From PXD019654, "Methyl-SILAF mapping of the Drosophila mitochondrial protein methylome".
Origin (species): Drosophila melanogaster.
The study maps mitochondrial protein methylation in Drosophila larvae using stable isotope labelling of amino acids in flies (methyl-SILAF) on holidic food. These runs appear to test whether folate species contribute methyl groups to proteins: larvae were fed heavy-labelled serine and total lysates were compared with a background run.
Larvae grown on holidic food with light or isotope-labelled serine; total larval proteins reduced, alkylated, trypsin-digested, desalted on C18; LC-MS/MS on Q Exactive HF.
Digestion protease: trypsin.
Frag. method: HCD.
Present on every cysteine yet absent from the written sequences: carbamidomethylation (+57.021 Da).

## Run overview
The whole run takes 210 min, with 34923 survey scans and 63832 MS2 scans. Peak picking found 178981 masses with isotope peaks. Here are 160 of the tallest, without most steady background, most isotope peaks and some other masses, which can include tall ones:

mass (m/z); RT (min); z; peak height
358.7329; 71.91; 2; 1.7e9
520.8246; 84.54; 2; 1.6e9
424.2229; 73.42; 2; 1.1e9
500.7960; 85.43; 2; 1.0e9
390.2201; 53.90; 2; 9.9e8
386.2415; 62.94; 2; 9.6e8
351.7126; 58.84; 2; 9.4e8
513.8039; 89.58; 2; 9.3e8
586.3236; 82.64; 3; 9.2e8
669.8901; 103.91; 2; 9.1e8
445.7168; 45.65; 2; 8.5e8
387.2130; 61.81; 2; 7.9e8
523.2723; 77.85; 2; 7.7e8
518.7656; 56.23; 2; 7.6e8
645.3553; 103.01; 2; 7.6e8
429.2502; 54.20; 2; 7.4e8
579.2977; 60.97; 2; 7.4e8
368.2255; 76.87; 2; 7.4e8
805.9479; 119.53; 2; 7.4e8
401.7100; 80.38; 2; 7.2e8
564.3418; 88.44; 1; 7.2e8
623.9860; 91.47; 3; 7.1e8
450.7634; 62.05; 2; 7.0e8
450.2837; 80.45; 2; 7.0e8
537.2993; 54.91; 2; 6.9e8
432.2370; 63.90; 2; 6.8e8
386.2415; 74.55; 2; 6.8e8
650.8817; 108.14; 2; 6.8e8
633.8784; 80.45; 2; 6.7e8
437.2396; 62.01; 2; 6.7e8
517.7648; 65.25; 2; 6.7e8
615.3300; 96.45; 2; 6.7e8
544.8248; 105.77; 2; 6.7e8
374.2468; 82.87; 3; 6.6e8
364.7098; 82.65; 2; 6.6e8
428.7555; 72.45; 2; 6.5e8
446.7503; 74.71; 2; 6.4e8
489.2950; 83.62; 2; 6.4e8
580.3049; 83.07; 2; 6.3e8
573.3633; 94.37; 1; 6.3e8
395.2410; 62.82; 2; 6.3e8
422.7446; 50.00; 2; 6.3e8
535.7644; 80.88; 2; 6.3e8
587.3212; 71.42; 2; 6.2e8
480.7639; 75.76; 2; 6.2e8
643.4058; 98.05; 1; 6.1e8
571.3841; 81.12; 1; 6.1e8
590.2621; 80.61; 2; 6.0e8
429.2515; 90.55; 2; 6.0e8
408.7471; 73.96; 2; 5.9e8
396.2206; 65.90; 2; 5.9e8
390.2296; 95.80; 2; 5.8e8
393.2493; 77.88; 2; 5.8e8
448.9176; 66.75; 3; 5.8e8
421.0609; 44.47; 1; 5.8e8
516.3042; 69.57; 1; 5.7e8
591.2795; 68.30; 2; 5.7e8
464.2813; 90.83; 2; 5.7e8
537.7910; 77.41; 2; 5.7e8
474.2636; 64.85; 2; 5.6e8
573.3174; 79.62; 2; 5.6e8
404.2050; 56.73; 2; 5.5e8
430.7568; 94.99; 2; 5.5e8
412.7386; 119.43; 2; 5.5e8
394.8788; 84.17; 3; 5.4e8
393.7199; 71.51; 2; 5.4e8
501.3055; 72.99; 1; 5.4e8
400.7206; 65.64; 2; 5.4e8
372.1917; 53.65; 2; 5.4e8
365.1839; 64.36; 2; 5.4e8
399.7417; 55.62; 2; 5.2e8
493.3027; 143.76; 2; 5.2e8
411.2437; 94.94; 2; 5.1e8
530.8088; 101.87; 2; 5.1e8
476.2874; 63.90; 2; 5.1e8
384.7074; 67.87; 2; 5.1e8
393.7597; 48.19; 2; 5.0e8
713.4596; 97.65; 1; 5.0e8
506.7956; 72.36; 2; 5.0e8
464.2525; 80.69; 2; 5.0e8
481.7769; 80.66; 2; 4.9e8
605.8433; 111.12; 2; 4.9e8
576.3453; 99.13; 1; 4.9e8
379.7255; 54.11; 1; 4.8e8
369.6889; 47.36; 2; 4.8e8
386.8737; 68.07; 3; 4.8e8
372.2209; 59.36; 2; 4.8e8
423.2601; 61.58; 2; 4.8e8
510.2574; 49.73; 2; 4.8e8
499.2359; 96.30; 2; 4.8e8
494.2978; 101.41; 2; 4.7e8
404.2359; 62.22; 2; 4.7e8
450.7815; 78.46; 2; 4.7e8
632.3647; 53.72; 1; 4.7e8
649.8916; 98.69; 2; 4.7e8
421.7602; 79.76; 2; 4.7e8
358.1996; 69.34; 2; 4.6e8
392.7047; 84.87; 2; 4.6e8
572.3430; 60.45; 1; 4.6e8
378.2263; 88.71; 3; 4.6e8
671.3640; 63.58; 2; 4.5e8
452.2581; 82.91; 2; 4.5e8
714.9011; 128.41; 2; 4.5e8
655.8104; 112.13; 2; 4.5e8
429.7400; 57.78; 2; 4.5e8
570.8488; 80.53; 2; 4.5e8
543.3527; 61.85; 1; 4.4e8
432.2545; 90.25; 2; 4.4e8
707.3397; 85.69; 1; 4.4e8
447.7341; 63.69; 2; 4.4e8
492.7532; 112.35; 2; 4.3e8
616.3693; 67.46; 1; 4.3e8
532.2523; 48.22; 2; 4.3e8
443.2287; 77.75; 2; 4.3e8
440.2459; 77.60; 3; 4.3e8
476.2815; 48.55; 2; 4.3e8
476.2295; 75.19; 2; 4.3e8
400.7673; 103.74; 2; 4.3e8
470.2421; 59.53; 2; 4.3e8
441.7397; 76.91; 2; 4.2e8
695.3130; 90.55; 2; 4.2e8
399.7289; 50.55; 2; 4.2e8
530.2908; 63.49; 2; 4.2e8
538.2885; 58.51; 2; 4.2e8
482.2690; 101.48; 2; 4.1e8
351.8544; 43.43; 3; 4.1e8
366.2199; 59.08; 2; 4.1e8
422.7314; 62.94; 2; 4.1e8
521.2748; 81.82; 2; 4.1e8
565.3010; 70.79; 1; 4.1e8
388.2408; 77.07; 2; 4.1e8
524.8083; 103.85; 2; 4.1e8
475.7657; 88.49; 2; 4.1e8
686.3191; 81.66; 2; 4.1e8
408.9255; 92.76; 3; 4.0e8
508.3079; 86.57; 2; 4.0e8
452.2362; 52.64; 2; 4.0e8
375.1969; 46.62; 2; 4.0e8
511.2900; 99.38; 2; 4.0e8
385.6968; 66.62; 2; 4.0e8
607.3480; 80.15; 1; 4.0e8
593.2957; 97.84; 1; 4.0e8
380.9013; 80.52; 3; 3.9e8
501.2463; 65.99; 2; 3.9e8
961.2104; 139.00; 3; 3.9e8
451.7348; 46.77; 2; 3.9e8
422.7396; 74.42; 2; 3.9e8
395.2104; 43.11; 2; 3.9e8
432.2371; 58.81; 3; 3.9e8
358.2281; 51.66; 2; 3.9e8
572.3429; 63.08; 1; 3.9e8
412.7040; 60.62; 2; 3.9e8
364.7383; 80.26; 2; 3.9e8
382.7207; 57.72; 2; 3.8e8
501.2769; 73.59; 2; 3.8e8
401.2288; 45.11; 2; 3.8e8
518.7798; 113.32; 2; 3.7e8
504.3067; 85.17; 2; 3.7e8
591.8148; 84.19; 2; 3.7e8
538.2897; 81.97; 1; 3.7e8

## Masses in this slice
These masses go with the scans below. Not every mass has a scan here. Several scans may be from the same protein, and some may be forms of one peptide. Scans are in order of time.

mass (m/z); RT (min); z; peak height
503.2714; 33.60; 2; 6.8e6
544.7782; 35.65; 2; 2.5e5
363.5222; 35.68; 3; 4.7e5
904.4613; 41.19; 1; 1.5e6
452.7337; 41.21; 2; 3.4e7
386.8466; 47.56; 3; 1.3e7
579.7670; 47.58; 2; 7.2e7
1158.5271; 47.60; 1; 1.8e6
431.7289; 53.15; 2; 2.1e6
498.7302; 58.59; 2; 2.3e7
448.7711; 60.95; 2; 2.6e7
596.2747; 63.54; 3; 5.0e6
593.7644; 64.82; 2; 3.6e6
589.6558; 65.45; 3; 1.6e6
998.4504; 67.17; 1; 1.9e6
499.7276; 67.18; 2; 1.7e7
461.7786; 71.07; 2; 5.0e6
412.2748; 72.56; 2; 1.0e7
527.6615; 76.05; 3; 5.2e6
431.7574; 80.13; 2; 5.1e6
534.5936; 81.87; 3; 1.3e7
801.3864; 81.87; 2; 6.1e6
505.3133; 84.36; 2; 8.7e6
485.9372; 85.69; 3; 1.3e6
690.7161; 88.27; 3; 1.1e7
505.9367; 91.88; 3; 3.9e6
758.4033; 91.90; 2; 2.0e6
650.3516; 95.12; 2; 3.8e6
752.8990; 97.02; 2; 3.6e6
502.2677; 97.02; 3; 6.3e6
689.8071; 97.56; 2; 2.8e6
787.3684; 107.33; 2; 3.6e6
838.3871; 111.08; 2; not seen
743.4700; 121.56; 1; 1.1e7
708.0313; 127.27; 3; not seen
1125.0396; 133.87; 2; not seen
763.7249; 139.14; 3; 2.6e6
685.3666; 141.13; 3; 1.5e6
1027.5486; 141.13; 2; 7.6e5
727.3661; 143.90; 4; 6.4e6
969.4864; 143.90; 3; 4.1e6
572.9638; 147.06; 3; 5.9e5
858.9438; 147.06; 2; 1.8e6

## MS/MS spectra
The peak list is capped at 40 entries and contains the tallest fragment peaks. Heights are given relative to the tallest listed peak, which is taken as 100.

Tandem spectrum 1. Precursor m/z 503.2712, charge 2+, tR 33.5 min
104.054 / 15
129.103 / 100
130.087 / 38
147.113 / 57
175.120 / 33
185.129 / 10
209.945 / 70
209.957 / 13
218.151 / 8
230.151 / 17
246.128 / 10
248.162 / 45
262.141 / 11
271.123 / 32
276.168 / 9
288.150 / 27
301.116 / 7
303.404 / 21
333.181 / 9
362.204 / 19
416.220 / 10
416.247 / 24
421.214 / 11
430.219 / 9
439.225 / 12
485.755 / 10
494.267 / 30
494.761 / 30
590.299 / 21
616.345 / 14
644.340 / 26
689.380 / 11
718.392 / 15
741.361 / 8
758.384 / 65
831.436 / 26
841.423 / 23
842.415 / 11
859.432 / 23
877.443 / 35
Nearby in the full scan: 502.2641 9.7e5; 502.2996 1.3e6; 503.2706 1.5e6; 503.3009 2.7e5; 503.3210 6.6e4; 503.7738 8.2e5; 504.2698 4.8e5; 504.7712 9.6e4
Call: MRKPMNTK, almost certain
Fragment annotation:
104.054,immonium M
129.103,y1-H2O
130.087,y1-NH3
147.113,y1
230.151,y2-H2O
248.162,y2
271.123,b2-NH3
288.150,b2
362.204,y3
416.247,b3
421.214,b7-H2O 2+
430.219,b7 2+
494.267,precursor-H2O 2+
494.761,precursor-NH3 2+
590.299,y5
616.345,a5
644.340,b5
718.392,y6
741.361,b6-NH3
758.384,b6
831.436,a7
841.423,b7-H2O
859.432,b7

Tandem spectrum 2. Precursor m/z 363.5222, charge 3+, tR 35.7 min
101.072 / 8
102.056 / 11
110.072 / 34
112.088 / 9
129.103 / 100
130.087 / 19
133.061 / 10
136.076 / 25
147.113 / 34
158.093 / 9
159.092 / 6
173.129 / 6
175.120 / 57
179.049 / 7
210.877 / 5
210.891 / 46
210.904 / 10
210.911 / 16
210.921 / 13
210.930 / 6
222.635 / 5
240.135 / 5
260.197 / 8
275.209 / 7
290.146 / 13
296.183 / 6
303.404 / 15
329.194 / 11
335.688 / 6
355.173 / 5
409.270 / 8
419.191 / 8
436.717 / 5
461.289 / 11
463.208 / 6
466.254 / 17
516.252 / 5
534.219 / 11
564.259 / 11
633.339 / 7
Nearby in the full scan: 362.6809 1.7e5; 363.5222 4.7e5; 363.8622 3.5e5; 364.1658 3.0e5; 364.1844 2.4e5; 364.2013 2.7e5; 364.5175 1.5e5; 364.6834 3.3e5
Call: RRLEDEDR, highly likely
Fragment annotation:
102.056,immonium E
112.088,immonium R-NH3
158.093,y1-NH3
175.120,y1
290.146,y2
296.183,b2-NH3
335.688,b5 2+
409.270,b3-NH3
419.191,y3
534.219,y4

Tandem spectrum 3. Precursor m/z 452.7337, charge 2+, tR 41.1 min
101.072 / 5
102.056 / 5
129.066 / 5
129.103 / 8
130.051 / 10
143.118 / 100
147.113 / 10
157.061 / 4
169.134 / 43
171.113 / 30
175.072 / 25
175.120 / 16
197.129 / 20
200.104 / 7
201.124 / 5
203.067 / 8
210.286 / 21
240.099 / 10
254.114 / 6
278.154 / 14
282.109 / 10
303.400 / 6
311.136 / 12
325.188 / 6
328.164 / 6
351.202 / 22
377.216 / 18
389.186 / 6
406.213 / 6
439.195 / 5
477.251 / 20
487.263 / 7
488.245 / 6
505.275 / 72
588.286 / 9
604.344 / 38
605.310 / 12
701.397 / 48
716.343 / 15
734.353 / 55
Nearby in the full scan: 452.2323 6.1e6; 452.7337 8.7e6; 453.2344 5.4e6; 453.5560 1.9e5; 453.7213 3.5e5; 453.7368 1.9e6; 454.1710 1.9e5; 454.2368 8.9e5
Call: AVEQAQMK, almost certain
Fragment annotation:
101.072,immonium Q
102.056,immonium E
129.103,y1-H2O
143.118,a2
147.113,y1
171.113,b2
278.154,y2
328.164,internal QAQ
389.186,y3-NH3
406.213,y3
477.251,y4
588.286,y5-NH3
605.310,y5
716.343,y6-H2O
734.353,y6

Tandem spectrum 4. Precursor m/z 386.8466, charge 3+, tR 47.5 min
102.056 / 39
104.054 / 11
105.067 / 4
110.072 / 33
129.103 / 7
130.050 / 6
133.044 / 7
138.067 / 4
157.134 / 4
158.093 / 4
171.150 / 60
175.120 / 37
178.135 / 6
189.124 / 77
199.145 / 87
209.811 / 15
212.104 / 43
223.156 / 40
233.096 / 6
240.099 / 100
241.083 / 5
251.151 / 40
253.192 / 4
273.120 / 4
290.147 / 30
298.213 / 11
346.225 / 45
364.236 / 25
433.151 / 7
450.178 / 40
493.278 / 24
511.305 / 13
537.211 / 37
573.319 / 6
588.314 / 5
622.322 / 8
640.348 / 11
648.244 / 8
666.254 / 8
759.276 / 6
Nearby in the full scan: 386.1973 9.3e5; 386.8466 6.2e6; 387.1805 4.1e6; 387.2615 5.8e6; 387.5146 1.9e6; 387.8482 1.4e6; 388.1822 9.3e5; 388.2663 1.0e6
Call: HILEESCDR, almost certain
Fragment annotation:
102.056,immonium E
110.072,immonium H
133.044,immonium C(cam)
158.093,y1-NH3
175.120,y1
223.156,a2
251.151,b2
273.120,y2-NH3
290.147,y2
346.225,b3-H2O
364.236,b3
433.151,y3-NH3
450.178,y3
493.278,b4
537.211,y4
622.322,b5
648.244,y5-H2O
666.254,y5

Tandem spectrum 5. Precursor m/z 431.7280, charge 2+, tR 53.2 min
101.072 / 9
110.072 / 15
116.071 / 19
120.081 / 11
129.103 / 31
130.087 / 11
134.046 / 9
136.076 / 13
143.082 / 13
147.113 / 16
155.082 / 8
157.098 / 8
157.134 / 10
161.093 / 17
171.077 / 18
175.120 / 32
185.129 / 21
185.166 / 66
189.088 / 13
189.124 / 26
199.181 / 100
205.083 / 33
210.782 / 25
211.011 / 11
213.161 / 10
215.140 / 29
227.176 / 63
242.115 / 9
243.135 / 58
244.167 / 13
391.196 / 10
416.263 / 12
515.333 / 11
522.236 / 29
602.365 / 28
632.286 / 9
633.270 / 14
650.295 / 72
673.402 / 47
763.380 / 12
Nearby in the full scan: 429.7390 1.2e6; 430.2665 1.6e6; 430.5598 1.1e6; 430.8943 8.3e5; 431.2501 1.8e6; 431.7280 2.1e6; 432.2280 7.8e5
Call: VIQMSER, almost certain
Fragment annotation:
101.072,immonium Q
175.120,y1
185.166,a2
213.161,b2
391.196,y3
522.236,y4
632.286,y5-H2O
633.270,y5-NH3
650.295,y5
763.380,y6

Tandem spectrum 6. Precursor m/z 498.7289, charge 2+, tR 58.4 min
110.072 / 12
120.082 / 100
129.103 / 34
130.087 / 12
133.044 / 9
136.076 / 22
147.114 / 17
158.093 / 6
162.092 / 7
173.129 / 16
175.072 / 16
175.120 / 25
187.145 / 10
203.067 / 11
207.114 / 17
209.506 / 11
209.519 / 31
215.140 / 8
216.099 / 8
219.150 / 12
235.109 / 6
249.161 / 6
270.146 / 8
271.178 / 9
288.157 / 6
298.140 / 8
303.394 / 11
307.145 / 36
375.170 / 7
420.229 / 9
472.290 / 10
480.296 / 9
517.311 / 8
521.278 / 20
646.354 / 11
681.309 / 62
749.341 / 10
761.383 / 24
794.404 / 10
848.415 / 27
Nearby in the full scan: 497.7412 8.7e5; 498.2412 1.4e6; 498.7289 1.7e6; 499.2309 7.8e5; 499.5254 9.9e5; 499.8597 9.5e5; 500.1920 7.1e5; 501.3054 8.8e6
Call: DSICTICK, almost certain
Fragment annotation:
129.103,y1-H2O
130.087,y1-NH3
133.044,immonium C(cam)
147.114,y1
175.072,a2
203.067,b2
288.157,a3
298.140,b3-H2O
307.145,y2
375.170,internal ICT
420.229,y3
521.278,y4
681.309,y5

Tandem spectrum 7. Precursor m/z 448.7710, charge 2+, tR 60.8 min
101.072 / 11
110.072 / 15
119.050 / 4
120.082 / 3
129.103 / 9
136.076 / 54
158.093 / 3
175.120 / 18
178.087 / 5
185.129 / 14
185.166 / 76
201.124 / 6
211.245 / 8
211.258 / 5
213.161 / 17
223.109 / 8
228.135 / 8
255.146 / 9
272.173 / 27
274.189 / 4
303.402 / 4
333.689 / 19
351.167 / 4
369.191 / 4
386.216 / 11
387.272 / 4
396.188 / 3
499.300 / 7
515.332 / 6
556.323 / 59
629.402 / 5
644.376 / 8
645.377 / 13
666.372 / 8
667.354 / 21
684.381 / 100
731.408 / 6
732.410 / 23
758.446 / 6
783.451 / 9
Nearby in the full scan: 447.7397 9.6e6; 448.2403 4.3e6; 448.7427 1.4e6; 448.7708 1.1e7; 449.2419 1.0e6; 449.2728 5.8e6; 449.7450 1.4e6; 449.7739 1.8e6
Call: LVQGLNPR, almost certain
Fragment annotation:
101.072,immonium Q
158.093,y1-NH3
175.120,y1
185.166,a2
213.161,b2
228.135,internal VQ
255.146,y2-NH3
272.173,y2
369.191,y3-NH3
386.216,y3
499.300,y4
556.323,y5
667.354,y6-NH3
684.381,y6
783.451,y7

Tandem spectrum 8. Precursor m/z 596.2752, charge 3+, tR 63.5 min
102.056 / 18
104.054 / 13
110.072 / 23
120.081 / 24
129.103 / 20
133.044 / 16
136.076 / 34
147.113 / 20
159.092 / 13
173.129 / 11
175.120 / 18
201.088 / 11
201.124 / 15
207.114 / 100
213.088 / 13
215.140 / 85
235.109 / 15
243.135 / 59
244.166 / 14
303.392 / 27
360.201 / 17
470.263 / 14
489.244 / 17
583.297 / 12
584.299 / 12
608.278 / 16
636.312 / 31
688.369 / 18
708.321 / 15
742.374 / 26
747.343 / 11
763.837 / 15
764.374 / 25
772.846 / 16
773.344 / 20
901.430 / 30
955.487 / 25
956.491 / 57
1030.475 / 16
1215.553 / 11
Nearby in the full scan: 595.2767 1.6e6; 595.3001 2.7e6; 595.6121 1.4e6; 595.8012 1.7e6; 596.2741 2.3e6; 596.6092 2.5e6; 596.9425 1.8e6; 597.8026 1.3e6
Call: LEEAEGGAEHQFEANR, almost certain
Fragment annotation:
102.056,immonium E
110.072,immonium H
120.081,immonium F
175.120,y1
201.088,internal EA
215.140,a2
243.135,b2
360.201,y3
489.244,y4
608.278,y11 2+
636.312,y5
708.321,y13 2+
747.343,y6-NH3
763.837,y14-H2O 2+
764.374,y6
772.846,y14 2+
773.344,y14 2+ M+1
901.430,y7
1030.475,y8
1215.553,y11

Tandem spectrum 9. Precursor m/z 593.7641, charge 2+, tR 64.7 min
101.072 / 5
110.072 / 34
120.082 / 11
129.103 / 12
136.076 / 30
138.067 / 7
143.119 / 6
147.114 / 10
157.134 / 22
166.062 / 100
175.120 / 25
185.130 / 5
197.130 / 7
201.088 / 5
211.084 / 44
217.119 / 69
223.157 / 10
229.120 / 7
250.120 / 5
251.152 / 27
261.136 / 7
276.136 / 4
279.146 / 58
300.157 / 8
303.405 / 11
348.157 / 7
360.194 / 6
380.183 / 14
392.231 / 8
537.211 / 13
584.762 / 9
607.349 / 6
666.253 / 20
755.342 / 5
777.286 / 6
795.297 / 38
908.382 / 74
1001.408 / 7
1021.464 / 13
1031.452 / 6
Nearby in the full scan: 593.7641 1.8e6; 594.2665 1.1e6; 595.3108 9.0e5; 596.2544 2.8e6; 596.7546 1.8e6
Relative to scan 4, this peptide measures about 28.00 Da heavier. The peaks in common include scan 4's y1, y4 and y5. Shifted by that mass: scan 4's b2 to 279.146, b3 to 392.231.
Call: [+27.9949]-HILEESCDR, highly likely
Fragment annotation:
110.072,immonium H
138.067,a1
166.062,b1
175.120,y1
251.152,a2
279.146,b2
392.231,b3
537.211,y4
584.762,precursor-H2O 2+
666.253,y5
777.286,y6-H2O
795.297,y6
908.382,y7
1021.464,y8

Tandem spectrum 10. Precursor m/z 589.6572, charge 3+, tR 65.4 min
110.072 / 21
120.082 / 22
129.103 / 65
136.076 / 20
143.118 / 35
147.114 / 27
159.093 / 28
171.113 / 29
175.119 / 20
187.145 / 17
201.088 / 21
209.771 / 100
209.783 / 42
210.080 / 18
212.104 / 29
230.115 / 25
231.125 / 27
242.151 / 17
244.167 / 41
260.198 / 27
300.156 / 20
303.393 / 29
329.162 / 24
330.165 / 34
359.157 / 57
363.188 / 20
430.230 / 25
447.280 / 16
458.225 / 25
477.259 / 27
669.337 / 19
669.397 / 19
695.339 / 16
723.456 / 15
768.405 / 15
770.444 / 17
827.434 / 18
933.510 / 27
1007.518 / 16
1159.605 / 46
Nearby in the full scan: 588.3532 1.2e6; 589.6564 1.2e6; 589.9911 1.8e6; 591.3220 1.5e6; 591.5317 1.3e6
Call: ITQKHPEYTGPTLGPK, highly likely
Fragment annotation:
110.072,immonium H
129.103,y1-H2O
136.076,immonium Y
147.114,y1
187.145,a2
244.167,y2
669.397,y7
768.405,y14-NH3 2+
770.444,y8
827.434,y15 2+
933.510,y9
1159.605,y11

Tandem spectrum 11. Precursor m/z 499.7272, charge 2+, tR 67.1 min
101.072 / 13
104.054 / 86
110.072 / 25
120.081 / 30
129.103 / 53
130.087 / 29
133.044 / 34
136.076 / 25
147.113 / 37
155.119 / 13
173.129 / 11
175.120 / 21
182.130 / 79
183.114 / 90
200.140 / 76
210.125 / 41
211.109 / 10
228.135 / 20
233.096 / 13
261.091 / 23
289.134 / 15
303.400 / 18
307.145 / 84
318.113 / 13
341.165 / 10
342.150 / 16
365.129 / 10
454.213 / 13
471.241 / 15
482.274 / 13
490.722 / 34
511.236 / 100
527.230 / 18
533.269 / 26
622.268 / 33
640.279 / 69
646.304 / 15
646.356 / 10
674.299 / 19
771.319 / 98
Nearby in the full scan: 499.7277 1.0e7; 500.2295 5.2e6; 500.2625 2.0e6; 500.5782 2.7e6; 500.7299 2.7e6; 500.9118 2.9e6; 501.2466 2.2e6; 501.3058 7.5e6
Call: QVMEGFCK, almost certain
Fragment annotation:
101.072,a1
104.054,immonium M
120.081,immonium F
129.103,y1-H2O
130.087,y1-NH3
133.044,immonium C(cam)
147.113,y1
200.140,a2
210.125,b2-H2O
211.109,b2-NH3
228.135,b2
233.096,internal ME-CO
261.091,internal ME
289.134,y2-H2O
307.145,y2
318.113,internal MEG
341.165,b3-H2O
342.150,b3-NH3
365.129,internal GFC
454.213,y3
490.722,precursor-H2O 2+
511.236,y4
527.230,b5-H2O
622.268,y5-H2O
640.279,y5
674.299,b6-H2O
771.319,y6

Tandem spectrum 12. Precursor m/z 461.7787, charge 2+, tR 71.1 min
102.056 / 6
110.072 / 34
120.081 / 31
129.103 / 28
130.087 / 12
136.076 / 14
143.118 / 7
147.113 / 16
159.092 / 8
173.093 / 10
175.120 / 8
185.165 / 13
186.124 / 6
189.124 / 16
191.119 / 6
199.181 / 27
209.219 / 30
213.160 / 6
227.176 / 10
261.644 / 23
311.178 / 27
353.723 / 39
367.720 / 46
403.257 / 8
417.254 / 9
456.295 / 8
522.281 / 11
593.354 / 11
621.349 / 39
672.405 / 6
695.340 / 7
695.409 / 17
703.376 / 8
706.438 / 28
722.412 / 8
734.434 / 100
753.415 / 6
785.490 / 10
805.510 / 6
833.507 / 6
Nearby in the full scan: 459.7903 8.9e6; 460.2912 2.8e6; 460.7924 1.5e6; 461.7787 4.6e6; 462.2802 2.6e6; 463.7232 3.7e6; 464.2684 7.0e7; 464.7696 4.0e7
Call: HLRDVLVA, almost certain
Fragment annotation:
110.072,immonium H
185.165,internal VL-CO
189.124,y2
213.160,internal VL
261.644,b4 2+
311.178,b5 2+
367.720,b6 2+
417.254,b7 2+
522.281,b4
593.354,a5
621.349,b5
672.405,y6
706.438,a6
734.434,b6
785.490,y7
805.510,a7
833.507,b7

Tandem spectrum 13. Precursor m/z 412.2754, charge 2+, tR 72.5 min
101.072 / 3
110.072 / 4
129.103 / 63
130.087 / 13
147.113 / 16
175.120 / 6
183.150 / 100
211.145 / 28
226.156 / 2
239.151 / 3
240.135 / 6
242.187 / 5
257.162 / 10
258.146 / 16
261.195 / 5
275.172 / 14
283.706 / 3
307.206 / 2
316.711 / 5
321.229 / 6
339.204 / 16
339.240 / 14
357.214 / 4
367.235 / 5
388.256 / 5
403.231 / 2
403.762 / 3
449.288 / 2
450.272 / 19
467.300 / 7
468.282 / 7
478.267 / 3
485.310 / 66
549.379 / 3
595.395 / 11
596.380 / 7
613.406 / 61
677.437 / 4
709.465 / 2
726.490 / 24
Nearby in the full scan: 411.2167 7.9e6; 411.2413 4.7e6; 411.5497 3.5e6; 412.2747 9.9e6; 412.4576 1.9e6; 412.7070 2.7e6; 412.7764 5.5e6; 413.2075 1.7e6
Call: PIKPIQK, almost certain
Fragment annotation:
101.072,immonium Q
129.103,y1-H2O
130.087,y1-NH3
147.113,y1
183.150,a2
211.145,b2
226.156,internal KP
242.187,internal IK
257.162,y2-H2O
258.146,y2-NH3
275.172,y2
307.206,y5 2+
321.229,b3-H2O
339.204,internal PIQ
339.240,b3
388.256,y3
403.762,precursor-NH3 2+
467.300,y4-H2O
468.282,y4-NH3
485.310,y4
549.379,b5
596.380,y5-NH3
613.406,y5
677.437,b6
709.465,y6-NH3
726.490,y6

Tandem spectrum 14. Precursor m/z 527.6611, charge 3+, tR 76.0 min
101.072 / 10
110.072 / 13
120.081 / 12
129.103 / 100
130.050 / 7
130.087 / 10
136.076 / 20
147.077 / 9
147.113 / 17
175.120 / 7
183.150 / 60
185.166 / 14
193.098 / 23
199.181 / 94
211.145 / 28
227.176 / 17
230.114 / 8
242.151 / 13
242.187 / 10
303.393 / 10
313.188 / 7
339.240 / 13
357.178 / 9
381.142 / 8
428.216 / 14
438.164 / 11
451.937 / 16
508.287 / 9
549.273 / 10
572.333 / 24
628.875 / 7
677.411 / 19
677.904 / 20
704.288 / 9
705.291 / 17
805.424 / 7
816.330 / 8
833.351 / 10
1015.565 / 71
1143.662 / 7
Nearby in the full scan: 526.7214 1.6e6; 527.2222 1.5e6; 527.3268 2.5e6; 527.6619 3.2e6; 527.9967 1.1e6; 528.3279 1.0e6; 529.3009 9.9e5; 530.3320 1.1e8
Call: LIPIKPIQKECIK with an M+1 precursor, almost certain
Fragment annotation:
101.072,immonium Q
129.103,y1-H2O
130.087,y1-NH3
147.113,y1
199.181,a2
227.176,b2
242.187,y2-H2O
339.240,internal PIK
451.937,y11 3+
508.287,y8 2+
549.273,y4
572.333,y9 2+
628.875,y10 2+
805.424,y6
1015.565,y8
1143.662,y9

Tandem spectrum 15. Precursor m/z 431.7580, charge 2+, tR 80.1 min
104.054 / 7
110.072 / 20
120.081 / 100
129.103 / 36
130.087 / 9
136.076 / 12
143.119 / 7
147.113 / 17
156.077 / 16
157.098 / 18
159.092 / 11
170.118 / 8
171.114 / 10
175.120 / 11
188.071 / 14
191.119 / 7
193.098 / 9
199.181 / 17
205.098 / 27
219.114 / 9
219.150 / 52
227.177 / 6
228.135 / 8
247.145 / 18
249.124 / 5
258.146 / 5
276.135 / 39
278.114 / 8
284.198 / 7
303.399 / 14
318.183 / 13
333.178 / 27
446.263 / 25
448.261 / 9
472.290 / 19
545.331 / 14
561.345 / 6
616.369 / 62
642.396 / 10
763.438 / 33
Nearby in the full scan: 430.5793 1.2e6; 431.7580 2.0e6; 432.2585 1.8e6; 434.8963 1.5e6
Call: VFAVIGEK, almost certain
Fragment annotation:
120.081,immonium F
129.103,y1-H2O
130.087,y1-NH3
143.119,internal AV-CO
147.113,y1
171.114,internal AV
191.119,internal FA-CO
219.114,internal FA
219.150,a2
247.145,b2
258.146,y2-H2O
284.198,internal AVI
318.183,b3
333.178,y3
446.263,y4
545.331,y5
616.369,y6
763.438,y7

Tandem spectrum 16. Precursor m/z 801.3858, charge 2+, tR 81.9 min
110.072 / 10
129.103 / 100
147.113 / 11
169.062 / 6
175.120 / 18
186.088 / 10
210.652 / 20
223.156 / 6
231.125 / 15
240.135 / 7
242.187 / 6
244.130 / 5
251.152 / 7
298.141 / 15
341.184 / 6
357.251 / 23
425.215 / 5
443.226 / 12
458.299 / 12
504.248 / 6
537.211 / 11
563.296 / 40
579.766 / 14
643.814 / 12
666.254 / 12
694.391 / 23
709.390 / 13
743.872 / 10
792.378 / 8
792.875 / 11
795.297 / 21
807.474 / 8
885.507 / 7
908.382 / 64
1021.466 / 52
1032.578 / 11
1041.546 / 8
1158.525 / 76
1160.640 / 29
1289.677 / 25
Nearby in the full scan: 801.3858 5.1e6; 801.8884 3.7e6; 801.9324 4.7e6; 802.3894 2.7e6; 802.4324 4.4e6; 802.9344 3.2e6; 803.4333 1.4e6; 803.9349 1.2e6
Relative to scan 4, the neutral mass is about 443.24 Da heavier. Recurring here: scan 4's y1, y4 and y5. Moved by the same mass: scan 4's b2 to 694.391 (b6 here), b3 to 807.474 (b7 here).
Call: DSIKHILEESCDR, almost certain
Fragment annotation:
110.072,immonium H
175.120,y1
223.156,internal HI-CO
242.187,internal IK
251.152,internal HI
298.141,b3-H2O
537.211,y4
563.296,b5-H2O
579.766,y9 2+
643.814,y10 2+
666.254,y5
694.391,b6
743.872,y12 2+
792.378,precursor-H2O 2+
792.875,precursor-NH3 2+
795.297,y6
807.474,b7
908.382,y7
1021.466,y8
1158.525,y9
Probable second peptide in the scan: GQKEGAFNAEITPIK [z=2] - y1 147.113, b2 186.088, y3 357.251, b4 443.226, y4 458.299, y8 885.507, y9 1032.578, y11 1160.640, y12 1289.677

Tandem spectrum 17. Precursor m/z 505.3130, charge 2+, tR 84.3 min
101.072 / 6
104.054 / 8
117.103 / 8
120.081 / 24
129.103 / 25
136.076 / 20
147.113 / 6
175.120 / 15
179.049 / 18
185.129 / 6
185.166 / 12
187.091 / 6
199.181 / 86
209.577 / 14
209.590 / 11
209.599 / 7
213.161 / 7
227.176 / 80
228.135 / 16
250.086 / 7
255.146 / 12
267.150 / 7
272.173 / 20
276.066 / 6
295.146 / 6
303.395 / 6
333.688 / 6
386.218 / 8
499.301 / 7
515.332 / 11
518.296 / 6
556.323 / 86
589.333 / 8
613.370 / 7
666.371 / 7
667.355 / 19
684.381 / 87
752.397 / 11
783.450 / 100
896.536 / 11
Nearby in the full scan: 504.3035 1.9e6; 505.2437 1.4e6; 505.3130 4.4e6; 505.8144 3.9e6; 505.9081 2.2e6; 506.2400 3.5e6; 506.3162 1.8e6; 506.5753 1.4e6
Compared with scan 7, this peptide measures about 113.08 Da heavier. Shared peaks include that scan's y1, y2, y3, y4, y5, y6 and y7.
Call: LLVQGLNPR, almost certain
Fragment annotation:
101.072,immonium Q
175.120,y1
185.166,internal LV-CO
199.181,a2
213.161,internal LV
227.176,b2
228.135,internal VQ
255.146,y2-NH3
272.173,y2
386.218,y3
499.301,y4
556.323,y5
667.355,y6-NH3
684.381,y6
783.450,y7
896.536,y8

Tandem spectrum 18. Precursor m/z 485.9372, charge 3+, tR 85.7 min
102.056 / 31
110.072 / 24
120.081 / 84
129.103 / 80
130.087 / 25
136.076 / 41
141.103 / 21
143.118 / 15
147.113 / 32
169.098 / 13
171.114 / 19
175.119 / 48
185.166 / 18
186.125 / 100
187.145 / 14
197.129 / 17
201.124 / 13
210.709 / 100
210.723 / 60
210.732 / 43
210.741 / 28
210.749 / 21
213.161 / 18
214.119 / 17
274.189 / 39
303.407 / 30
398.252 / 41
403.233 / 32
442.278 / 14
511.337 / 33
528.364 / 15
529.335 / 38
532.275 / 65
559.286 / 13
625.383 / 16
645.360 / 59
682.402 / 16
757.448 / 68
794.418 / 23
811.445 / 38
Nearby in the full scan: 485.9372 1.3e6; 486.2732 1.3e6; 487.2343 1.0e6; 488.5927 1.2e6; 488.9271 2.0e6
Call: RLAGLNGELEEVR, almost certain
Fragment annotation:
102.056,immonium E
175.119,y1
274.189,y2
398.252,b4
403.233,y3
511.337,b5
532.275,y4
625.383,b6
645.360,y5
682.402,b7
794.418,b8-NH3
811.445,b8

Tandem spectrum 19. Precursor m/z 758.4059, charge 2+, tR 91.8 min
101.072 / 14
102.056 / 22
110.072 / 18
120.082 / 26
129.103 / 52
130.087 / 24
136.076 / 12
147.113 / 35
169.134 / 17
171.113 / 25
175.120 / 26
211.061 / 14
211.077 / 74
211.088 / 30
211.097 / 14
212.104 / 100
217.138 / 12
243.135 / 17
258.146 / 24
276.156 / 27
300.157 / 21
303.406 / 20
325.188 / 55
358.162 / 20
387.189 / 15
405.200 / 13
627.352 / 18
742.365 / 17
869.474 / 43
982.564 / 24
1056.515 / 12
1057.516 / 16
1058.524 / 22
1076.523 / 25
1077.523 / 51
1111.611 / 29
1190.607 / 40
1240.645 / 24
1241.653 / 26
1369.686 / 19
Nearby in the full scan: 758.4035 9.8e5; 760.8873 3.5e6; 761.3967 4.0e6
Call: IRDLELELEEEK, almost certain
Fragment annotation:
102.056,immonium E
129.103,y1-H2O
130.087,y1-NH3
147.113,y1
258.146,y2-H2O
276.156,y2
358.162,internal DLE
387.189,y3-H2O
405.200,y3
627.352,b5
869.474,b7
982.564,b8
1111.611,b9
1240.645,b10
1241.653,b10 M+1
1369.686,b11

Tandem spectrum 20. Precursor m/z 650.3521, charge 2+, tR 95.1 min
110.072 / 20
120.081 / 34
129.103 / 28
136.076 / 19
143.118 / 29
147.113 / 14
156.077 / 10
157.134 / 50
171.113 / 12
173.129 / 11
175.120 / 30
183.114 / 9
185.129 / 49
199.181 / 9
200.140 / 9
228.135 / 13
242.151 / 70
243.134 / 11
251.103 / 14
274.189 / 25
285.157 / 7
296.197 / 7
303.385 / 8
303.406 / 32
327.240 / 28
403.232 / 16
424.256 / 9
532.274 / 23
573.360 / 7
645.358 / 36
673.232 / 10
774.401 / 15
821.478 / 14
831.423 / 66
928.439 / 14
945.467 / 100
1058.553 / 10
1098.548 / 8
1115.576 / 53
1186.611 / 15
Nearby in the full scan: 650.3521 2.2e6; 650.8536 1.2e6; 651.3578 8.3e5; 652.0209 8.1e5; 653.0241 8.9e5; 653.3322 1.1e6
Against scan 18, the neutral mass is about 156.10 Da lighter. Shared peaks include that scan's y1, y2, y3, y4 and y5. Moved by the same mass: that scan's b4 to 242.151 (b3 here).
Call: LAGLNGELEEVR, almost certain
Fragment annotation:
143.118,internal GL-CO
157.134,a2
171.113,internal GL
175.120,y1
185.129,b2
200.140,internal LN-CO
228.135,internal LN
242.151,b3
243.134,internal EL
274.189,y2
285.157,internal GLN
403.232,y3
532.274,y4
645.358,y5
774.401,y6
831.423,y7
928.439,y8-NH3
945.467,y8
1058.553,y9
1098.548,y10-NH3
1115.576,y10
1186.611,y11

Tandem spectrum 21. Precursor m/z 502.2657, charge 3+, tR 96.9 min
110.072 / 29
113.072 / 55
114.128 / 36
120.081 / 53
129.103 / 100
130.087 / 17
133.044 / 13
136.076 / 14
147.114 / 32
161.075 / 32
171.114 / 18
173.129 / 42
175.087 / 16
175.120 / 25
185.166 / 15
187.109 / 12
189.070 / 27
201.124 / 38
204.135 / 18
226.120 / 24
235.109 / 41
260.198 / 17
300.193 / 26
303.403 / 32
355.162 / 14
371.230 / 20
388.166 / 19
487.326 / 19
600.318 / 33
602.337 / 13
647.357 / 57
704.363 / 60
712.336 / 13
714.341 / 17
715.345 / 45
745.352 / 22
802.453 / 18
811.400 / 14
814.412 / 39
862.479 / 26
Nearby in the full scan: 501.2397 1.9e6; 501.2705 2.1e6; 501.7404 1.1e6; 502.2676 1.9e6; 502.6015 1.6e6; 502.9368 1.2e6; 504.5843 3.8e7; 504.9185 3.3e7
Call: DFKPQEICVQLK, highly likely
Fragment annotation:
120.081,immonium F
129.103,y1-H2O
130.087,y1-NH3
133.044,immonium C(cam)
147.114,y1
235.109,a2
260.198,y2
355.162,internal PQE
371.230,y3-NH3
388.166,internal CVQ
487.326,y4
647.357,y5
745.352,b6

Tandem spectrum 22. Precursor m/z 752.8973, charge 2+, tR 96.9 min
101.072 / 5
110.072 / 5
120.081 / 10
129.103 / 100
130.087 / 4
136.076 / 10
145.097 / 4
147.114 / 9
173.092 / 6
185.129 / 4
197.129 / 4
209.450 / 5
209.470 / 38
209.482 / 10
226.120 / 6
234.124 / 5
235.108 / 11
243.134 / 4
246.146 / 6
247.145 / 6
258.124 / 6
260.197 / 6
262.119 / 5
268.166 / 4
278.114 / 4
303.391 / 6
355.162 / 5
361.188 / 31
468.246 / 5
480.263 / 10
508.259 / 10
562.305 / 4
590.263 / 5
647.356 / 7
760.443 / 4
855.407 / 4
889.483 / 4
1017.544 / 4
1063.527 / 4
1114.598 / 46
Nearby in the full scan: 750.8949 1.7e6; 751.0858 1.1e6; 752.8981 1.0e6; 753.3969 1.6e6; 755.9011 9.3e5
The same neutral mass as scan 21, at another charge and at about the same time. Recurring here: scan 21's y1, y2 and y5.
Call: DFKPQEICVQLK, almost certain
Fragment annotation:
101.072,immonium Q
120.081,immonium F
129.103,y1-H2O
130.087,y1-NH3
147.114,y1
235.108,a2
260.197,y2
355.162,internal PQE
468.246,internal PQEI
647.356,y5
760.443,y6
889.483,y7
1017.544,y8
1114.598,y9

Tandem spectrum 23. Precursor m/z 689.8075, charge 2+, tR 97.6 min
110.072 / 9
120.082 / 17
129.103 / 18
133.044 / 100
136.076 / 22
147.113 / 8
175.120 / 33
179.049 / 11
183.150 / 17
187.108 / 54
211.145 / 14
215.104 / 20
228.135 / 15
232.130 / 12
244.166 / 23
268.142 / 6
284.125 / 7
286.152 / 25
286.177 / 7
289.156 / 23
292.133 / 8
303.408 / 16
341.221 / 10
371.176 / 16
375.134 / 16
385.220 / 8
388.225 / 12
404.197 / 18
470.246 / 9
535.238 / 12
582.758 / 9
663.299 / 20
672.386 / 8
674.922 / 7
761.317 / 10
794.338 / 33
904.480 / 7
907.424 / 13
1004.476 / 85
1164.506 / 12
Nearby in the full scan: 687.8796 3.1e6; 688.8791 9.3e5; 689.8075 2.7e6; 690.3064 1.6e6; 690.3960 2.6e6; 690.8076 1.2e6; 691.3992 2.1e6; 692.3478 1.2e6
Call: DVCPLMQMCPK, almost certain
Fragment annotation:
129.103,y1-H2O
133.044,immonium C(cam)
147.113,y1
183.150,internal PL-CO
187.108,a2
211.145,internal PL
215.104,b2
244.166,y2
371.176,internal CPL
375.134,b3
404.197,y3
470.246,internal VCPL
535.238,y4
582.758,y9 2+
663.299,y5
761.317,internal PLMQMC
794.338,y6
907.424,y7
1004.476,y8
1164.506,y9

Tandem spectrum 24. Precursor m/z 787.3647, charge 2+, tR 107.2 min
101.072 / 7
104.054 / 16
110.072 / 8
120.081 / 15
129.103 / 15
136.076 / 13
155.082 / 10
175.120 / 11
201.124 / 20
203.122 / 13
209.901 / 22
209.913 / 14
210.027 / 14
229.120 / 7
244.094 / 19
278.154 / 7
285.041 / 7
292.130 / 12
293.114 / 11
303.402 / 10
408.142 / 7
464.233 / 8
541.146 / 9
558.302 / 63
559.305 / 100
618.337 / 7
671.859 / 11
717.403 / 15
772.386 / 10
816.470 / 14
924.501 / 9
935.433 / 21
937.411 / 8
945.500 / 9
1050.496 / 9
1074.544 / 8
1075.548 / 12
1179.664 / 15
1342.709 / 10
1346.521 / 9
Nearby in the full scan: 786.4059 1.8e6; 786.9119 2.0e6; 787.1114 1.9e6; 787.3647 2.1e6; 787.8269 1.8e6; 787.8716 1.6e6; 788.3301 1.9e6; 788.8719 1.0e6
Call: GFKDECLSIVDQY, about even
Fragment annotation:
101.072,immonium Q
120.081,immonium F
136.076,immonium Y
292.130,y2-H2O
293.114,y2-NH3
408.142,y3-NH3
937.411,b8
1050.496,b9

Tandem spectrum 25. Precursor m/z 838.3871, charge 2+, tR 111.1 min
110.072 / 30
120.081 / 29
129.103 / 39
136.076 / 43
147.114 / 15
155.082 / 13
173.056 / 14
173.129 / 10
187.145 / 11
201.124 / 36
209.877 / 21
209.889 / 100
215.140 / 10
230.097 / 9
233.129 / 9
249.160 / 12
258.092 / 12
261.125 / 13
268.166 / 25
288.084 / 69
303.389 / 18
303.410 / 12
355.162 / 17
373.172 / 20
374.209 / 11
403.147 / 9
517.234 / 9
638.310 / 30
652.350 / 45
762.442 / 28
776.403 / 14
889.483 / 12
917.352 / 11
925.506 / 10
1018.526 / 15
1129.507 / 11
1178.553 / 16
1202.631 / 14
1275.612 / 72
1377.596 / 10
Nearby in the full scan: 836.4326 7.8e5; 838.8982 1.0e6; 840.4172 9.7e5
Call: GDDIPCELCEQLVK, almost certain
Fragment annotation:
129.103,y1-H2O
147.114,y1
173.056,b2
288.084,b3
638.310,y10 2+
776.403,y6
889.483,y7
1018.526,y8
1178.553,y9
1275.612,y10

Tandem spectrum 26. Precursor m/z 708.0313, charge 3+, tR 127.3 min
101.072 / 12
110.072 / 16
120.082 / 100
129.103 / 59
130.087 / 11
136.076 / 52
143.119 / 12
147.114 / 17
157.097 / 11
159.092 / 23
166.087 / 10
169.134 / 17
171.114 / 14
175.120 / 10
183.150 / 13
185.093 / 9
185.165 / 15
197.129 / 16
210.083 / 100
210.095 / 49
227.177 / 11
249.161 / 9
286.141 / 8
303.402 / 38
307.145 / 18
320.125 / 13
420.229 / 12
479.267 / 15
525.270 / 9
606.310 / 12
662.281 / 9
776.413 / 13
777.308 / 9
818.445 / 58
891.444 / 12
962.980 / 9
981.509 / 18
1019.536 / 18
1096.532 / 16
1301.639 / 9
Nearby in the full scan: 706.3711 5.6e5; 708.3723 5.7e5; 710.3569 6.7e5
Call: VPSGQYEDILKDGIWLCK with an M+1 precursor, highly likely
Fragment annotation:
101.072,immonium Q
129.103,y1-H2O
130.087,y1-NH3
136.076,immonium Y
147.114,y1
159.092,immonium W
169.134,a2
197.129,b2
286.141,internal DGI
307.145,y2
420.229,y3
606.310,y4
662.281,internal PSGQYE
776.413,y6
891.444,y7
962.980,y16 2+
1019.536,y8

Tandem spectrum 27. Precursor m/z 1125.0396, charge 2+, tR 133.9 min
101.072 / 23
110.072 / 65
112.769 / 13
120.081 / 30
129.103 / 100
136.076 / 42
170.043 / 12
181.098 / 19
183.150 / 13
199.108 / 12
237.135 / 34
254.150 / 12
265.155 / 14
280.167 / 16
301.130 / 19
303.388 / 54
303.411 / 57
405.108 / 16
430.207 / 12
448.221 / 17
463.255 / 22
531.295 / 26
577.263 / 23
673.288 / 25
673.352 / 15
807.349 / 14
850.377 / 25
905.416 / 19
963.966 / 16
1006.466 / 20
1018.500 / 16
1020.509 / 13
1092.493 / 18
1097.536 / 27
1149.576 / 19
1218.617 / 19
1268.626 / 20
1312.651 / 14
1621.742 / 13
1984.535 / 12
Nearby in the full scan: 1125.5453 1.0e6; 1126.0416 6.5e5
Call: GFKDECLSIVDQYYHVIY, highly likely
Fragment annotation:
101.072,immonium Q
110.072,immonium H
120.081,immonium F
136.076,immonium Y
405.108,internal DEC
430.207,b4-H2O
448.221,b4
531.295,y4
577.263,b5
850.377,b7
1149.576,b10
1312.651,y10

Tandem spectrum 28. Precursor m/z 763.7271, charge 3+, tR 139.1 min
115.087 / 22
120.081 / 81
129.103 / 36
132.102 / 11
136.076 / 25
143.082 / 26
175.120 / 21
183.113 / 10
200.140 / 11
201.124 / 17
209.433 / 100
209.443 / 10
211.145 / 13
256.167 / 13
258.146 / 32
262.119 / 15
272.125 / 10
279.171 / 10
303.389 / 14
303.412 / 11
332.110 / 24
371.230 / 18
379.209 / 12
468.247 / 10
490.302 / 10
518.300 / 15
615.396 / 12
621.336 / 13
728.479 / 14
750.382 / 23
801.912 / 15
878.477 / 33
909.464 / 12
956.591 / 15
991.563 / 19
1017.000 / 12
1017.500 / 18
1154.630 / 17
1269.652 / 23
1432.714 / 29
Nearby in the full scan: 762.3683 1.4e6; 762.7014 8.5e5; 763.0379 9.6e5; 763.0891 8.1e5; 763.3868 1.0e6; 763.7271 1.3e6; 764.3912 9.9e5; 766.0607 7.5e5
Call: AALSEDVGLYDYLKEEIGFR with an M+1 precursor, almost certain
Fragment annotation:
115.087,a2
120.081,immonium F
136.076,immonium Y
143.082,b2
175.120,y1
183.113,internal LS-H2O
201.124,internal LS
256.167,b3
258.146,internal KE
272.125,internal DVG
332.110,internal SED
371.230,internal LKE
379.209,y3
621.336,y5
750.382,y6
801.912,y13 2+
878.477,y7
991.563,y8
1017.000,y17 2+
1017.500,y17 2+ M+1
1154.630,y9
1269.652,y10
1432.714,y11

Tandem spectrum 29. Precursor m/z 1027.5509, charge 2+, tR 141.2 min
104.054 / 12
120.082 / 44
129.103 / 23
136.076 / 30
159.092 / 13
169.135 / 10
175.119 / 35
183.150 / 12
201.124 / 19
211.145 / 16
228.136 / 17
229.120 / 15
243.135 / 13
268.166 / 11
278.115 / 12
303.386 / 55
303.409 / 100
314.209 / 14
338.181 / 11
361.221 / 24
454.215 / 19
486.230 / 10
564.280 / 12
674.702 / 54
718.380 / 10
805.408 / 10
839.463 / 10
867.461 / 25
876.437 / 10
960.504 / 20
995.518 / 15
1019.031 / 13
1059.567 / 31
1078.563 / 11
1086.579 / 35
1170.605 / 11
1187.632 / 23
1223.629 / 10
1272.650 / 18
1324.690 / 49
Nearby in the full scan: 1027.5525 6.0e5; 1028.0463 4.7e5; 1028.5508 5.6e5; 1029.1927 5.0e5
Call: SLLESSLHQVEIELDSVR, almost certain
Fragment annotation:
175.119,y1
201.124,b2
314.209,b3
338.181,internal SLH
361.221,y3
718.380,y6
839.463,a8
867.461,b8
960.504,y8
995.518,b9
1019.031,precursor-NH3 2+
1059.567,y9
1170.605,y10-NH3
1187.632,y10
1223.629,b11
1324.690,y11

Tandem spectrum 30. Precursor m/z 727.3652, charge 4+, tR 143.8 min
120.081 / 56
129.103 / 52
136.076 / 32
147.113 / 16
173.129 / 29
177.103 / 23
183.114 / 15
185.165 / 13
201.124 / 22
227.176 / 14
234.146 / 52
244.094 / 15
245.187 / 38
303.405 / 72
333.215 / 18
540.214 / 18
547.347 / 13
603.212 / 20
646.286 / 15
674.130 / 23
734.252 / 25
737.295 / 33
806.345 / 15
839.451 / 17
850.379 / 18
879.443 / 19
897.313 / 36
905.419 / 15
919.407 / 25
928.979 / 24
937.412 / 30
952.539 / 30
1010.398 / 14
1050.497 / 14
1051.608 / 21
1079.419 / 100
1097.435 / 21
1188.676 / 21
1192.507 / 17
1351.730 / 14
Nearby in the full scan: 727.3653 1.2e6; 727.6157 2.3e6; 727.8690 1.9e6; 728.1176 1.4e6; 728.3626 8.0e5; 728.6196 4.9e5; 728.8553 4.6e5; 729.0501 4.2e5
Call: GFKDECLSIVDQYYHVIYETLVSK, almost certain
Fragment annotation:
120.081,immonium F
129.103,y1-H2O
136.076,immonium Y
147.113,y1
173.129,internal LS-CO
177.103,a2
183.114,internal LS-H2O
201.124,internal LS
234.146,y2
244.094,internal DQ
333.215,y3
547.347,y5
737.295,b6
839.451,y7
850.379,b7
879.443,y14 2+
919.407,b8-H2O
928.979,y15 2+
937.412,b8
952.539,y8
1050.497,b9
1051.608,y9
1188.676,y10
1351.730,y11

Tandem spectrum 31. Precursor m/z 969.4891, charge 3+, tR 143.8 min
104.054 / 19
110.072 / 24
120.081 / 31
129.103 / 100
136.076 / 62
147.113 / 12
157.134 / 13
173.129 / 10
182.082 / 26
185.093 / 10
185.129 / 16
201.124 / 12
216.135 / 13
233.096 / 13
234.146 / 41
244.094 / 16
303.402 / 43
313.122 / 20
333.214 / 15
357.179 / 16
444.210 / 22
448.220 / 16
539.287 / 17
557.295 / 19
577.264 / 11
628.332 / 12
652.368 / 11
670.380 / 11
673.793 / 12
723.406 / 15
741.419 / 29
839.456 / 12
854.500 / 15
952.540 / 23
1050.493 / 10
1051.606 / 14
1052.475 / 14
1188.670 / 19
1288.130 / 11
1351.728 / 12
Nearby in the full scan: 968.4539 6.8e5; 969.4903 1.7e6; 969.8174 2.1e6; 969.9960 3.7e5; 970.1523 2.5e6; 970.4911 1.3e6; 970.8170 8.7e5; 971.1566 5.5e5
The same neutral mass as scan 30, at another charge and at about the same time. Shared peaks include that scan's y1, y2, y3, y7, y8, y9, y10 and y11.
Call: GFKDECLSIVDQYYHVIYETLVSK, highly likely
Fragment annotation:
110.072,immonium H
120.081,immonium F
129.103,y1-H2O
136.076,immonium Y
147.113,y1
216.135,y2-H2O
234.146,y2
333.214,y3
448.220,b4
577.264,b5
839.456,y7
952.540,y8
1050.493,b9
1051.606,y9
1188.670,y10
1351.728,y11

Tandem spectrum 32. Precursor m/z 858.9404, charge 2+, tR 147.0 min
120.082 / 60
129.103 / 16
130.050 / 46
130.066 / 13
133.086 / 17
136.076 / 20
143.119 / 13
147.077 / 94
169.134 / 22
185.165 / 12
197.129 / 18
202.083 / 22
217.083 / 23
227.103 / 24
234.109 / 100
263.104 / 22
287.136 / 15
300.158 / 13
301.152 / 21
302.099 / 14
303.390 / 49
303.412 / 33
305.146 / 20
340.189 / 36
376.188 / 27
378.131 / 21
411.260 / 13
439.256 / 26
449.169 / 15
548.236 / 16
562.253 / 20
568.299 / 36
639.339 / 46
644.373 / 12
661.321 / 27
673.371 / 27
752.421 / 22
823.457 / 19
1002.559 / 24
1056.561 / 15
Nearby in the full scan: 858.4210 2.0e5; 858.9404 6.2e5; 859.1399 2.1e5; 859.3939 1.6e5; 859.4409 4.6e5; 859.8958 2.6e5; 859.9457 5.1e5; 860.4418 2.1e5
Call: VADDFLPELVEALASQ, highly likely
Fragment annotation:
120.082,immonium F
130.050,y1-NH3
143.119,a2
147.077,y1
217.083,y2-NH3
234.109,y2
287.136,y3-H2O
300.158,internal VEA
302.099,internal ADD
305.146,y3
340.189,internal LPE
376.188,internal DFL
378.131,internal DDF
439.256,internal PELV
449.169,internal ADDF
548.236,b5
568.299,internal PELVE
639.339,internal PELVEA
661.321,b6
1056.561,y10

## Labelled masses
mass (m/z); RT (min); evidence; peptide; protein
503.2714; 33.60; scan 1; MRKPMNTK; Sap-r
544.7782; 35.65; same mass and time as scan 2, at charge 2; RRLEDEDR; Prm
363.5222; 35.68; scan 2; RRLEDEDR; Prm
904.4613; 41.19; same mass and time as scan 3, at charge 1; AVEQAQMK; Sap-r
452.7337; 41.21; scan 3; AVEQAQMK; Sap-r
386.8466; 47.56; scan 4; HILEESCDR; Sap-r
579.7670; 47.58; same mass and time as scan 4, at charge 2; HILEESCDR; Sap-r
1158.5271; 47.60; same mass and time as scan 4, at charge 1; HILEESCDR; Sap-r
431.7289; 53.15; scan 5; VIQMSER; Prm
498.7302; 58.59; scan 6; DSICTICK; Sap-r
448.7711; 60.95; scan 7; LVQGLNPR; Sap-r
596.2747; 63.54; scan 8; LEEAEGGAEHQFEANR; Prm
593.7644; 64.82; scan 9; [+27.9949]-HILEESCDR; Sap-r
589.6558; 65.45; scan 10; ITQKHPEYTGPTLGPK; GH21596p (Q9I7J0)
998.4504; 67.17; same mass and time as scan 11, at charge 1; QVMEGFCK; Sap-r
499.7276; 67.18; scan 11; QVMEGFCK; Sap-r
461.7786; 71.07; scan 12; HLRDVLVA; Sap-r
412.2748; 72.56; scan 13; PIKPIQK; Sap-r
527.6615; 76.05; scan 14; LIPIKPIQKECIK with an M+1 precursor; Sap-r
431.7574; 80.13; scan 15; VFAVIGEK; GH21596p (Q9I7J0)
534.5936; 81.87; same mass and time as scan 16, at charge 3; DSIKHILEESCDR; Sap-r
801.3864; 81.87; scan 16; DSIKHILEESCDR; Sap-r
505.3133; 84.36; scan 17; LLVQGLNPR; Sap-r
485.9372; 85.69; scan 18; RLAGLNGELEEVR; Prm
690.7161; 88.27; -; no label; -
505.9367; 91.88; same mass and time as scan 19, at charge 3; IRDLELELEEEK; Prm
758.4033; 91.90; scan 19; IRDLELELEEEK; Prm
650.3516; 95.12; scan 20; LAGLNGELEEVR; Prm
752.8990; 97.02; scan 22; DFKPQEICVQLK; Sap-r
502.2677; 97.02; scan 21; DFKPQEICVQLK; Sap-r
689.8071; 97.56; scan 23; DVCPLMQMCPK; Sap-r
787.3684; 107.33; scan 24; GFKDECLSIVDQY (uncertain); Sap-r, if the peptide is right
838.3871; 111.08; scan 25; GDDIPCELCEQLVK; Sap-r
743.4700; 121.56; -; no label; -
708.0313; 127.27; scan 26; VPSGQYEDILKDGIWLCK with an M+1 precursor; GH21596p (Q9I7J0)
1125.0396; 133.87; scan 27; GFKDECLSIVDQYYHVIY; Sap-r
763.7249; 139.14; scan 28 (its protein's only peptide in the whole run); AALSEDVGLYDYLKEEIGFR with an M+1 precursor; Arginine-hydroxylase NDUFAF5, mitochondrial (Q7K1S1) (rests on one peptide)
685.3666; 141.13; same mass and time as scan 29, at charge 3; SLLESSLHQVEIELDSVR; Prm
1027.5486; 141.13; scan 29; SLLESSLHQVEIELDSVR; Prm
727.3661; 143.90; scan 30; GFKDECLSIVDQYYHVIYETLVSK; Sap-r
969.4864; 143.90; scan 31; GFKDECLSIVDQYYHVIYETLVSK; Sap-r
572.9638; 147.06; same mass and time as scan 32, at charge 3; VADDFLPELVEALASQ; Sap-r
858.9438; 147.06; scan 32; VADDFLPELVEALASQ; Sap-r

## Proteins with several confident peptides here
- Scans 1, 3, 4, 6, 7, 9, 11, 12, 13, 14, 16, 17, 21, 22, 23, 25, 27, 30, 31 and 32: 17 peptides of BcDNA.GH08312 (Sap-r, Q9Y125). These scans cover residues 69-76, 105-133, 282-303, 312-319, 323-346, 493-512, 543-550, 597-608 and 687-707 of its 953 residues. Scan 24 may belong here too.
- Scans 2, 5, 8, 18, 19, 20 and 29: 7 peptides of Paramyosin, long form (Prm, P35415). These scans cover residues 72-94, 246-253, 256-273, 607-619 and 749-760 of its 879 residues.
- Scans 10, 15 and 26: 3 peptides of GH21596p (Dmel\CG5023, Q9I7J0). These scans cover residues 16-41 and 109-124 of its 169 residues.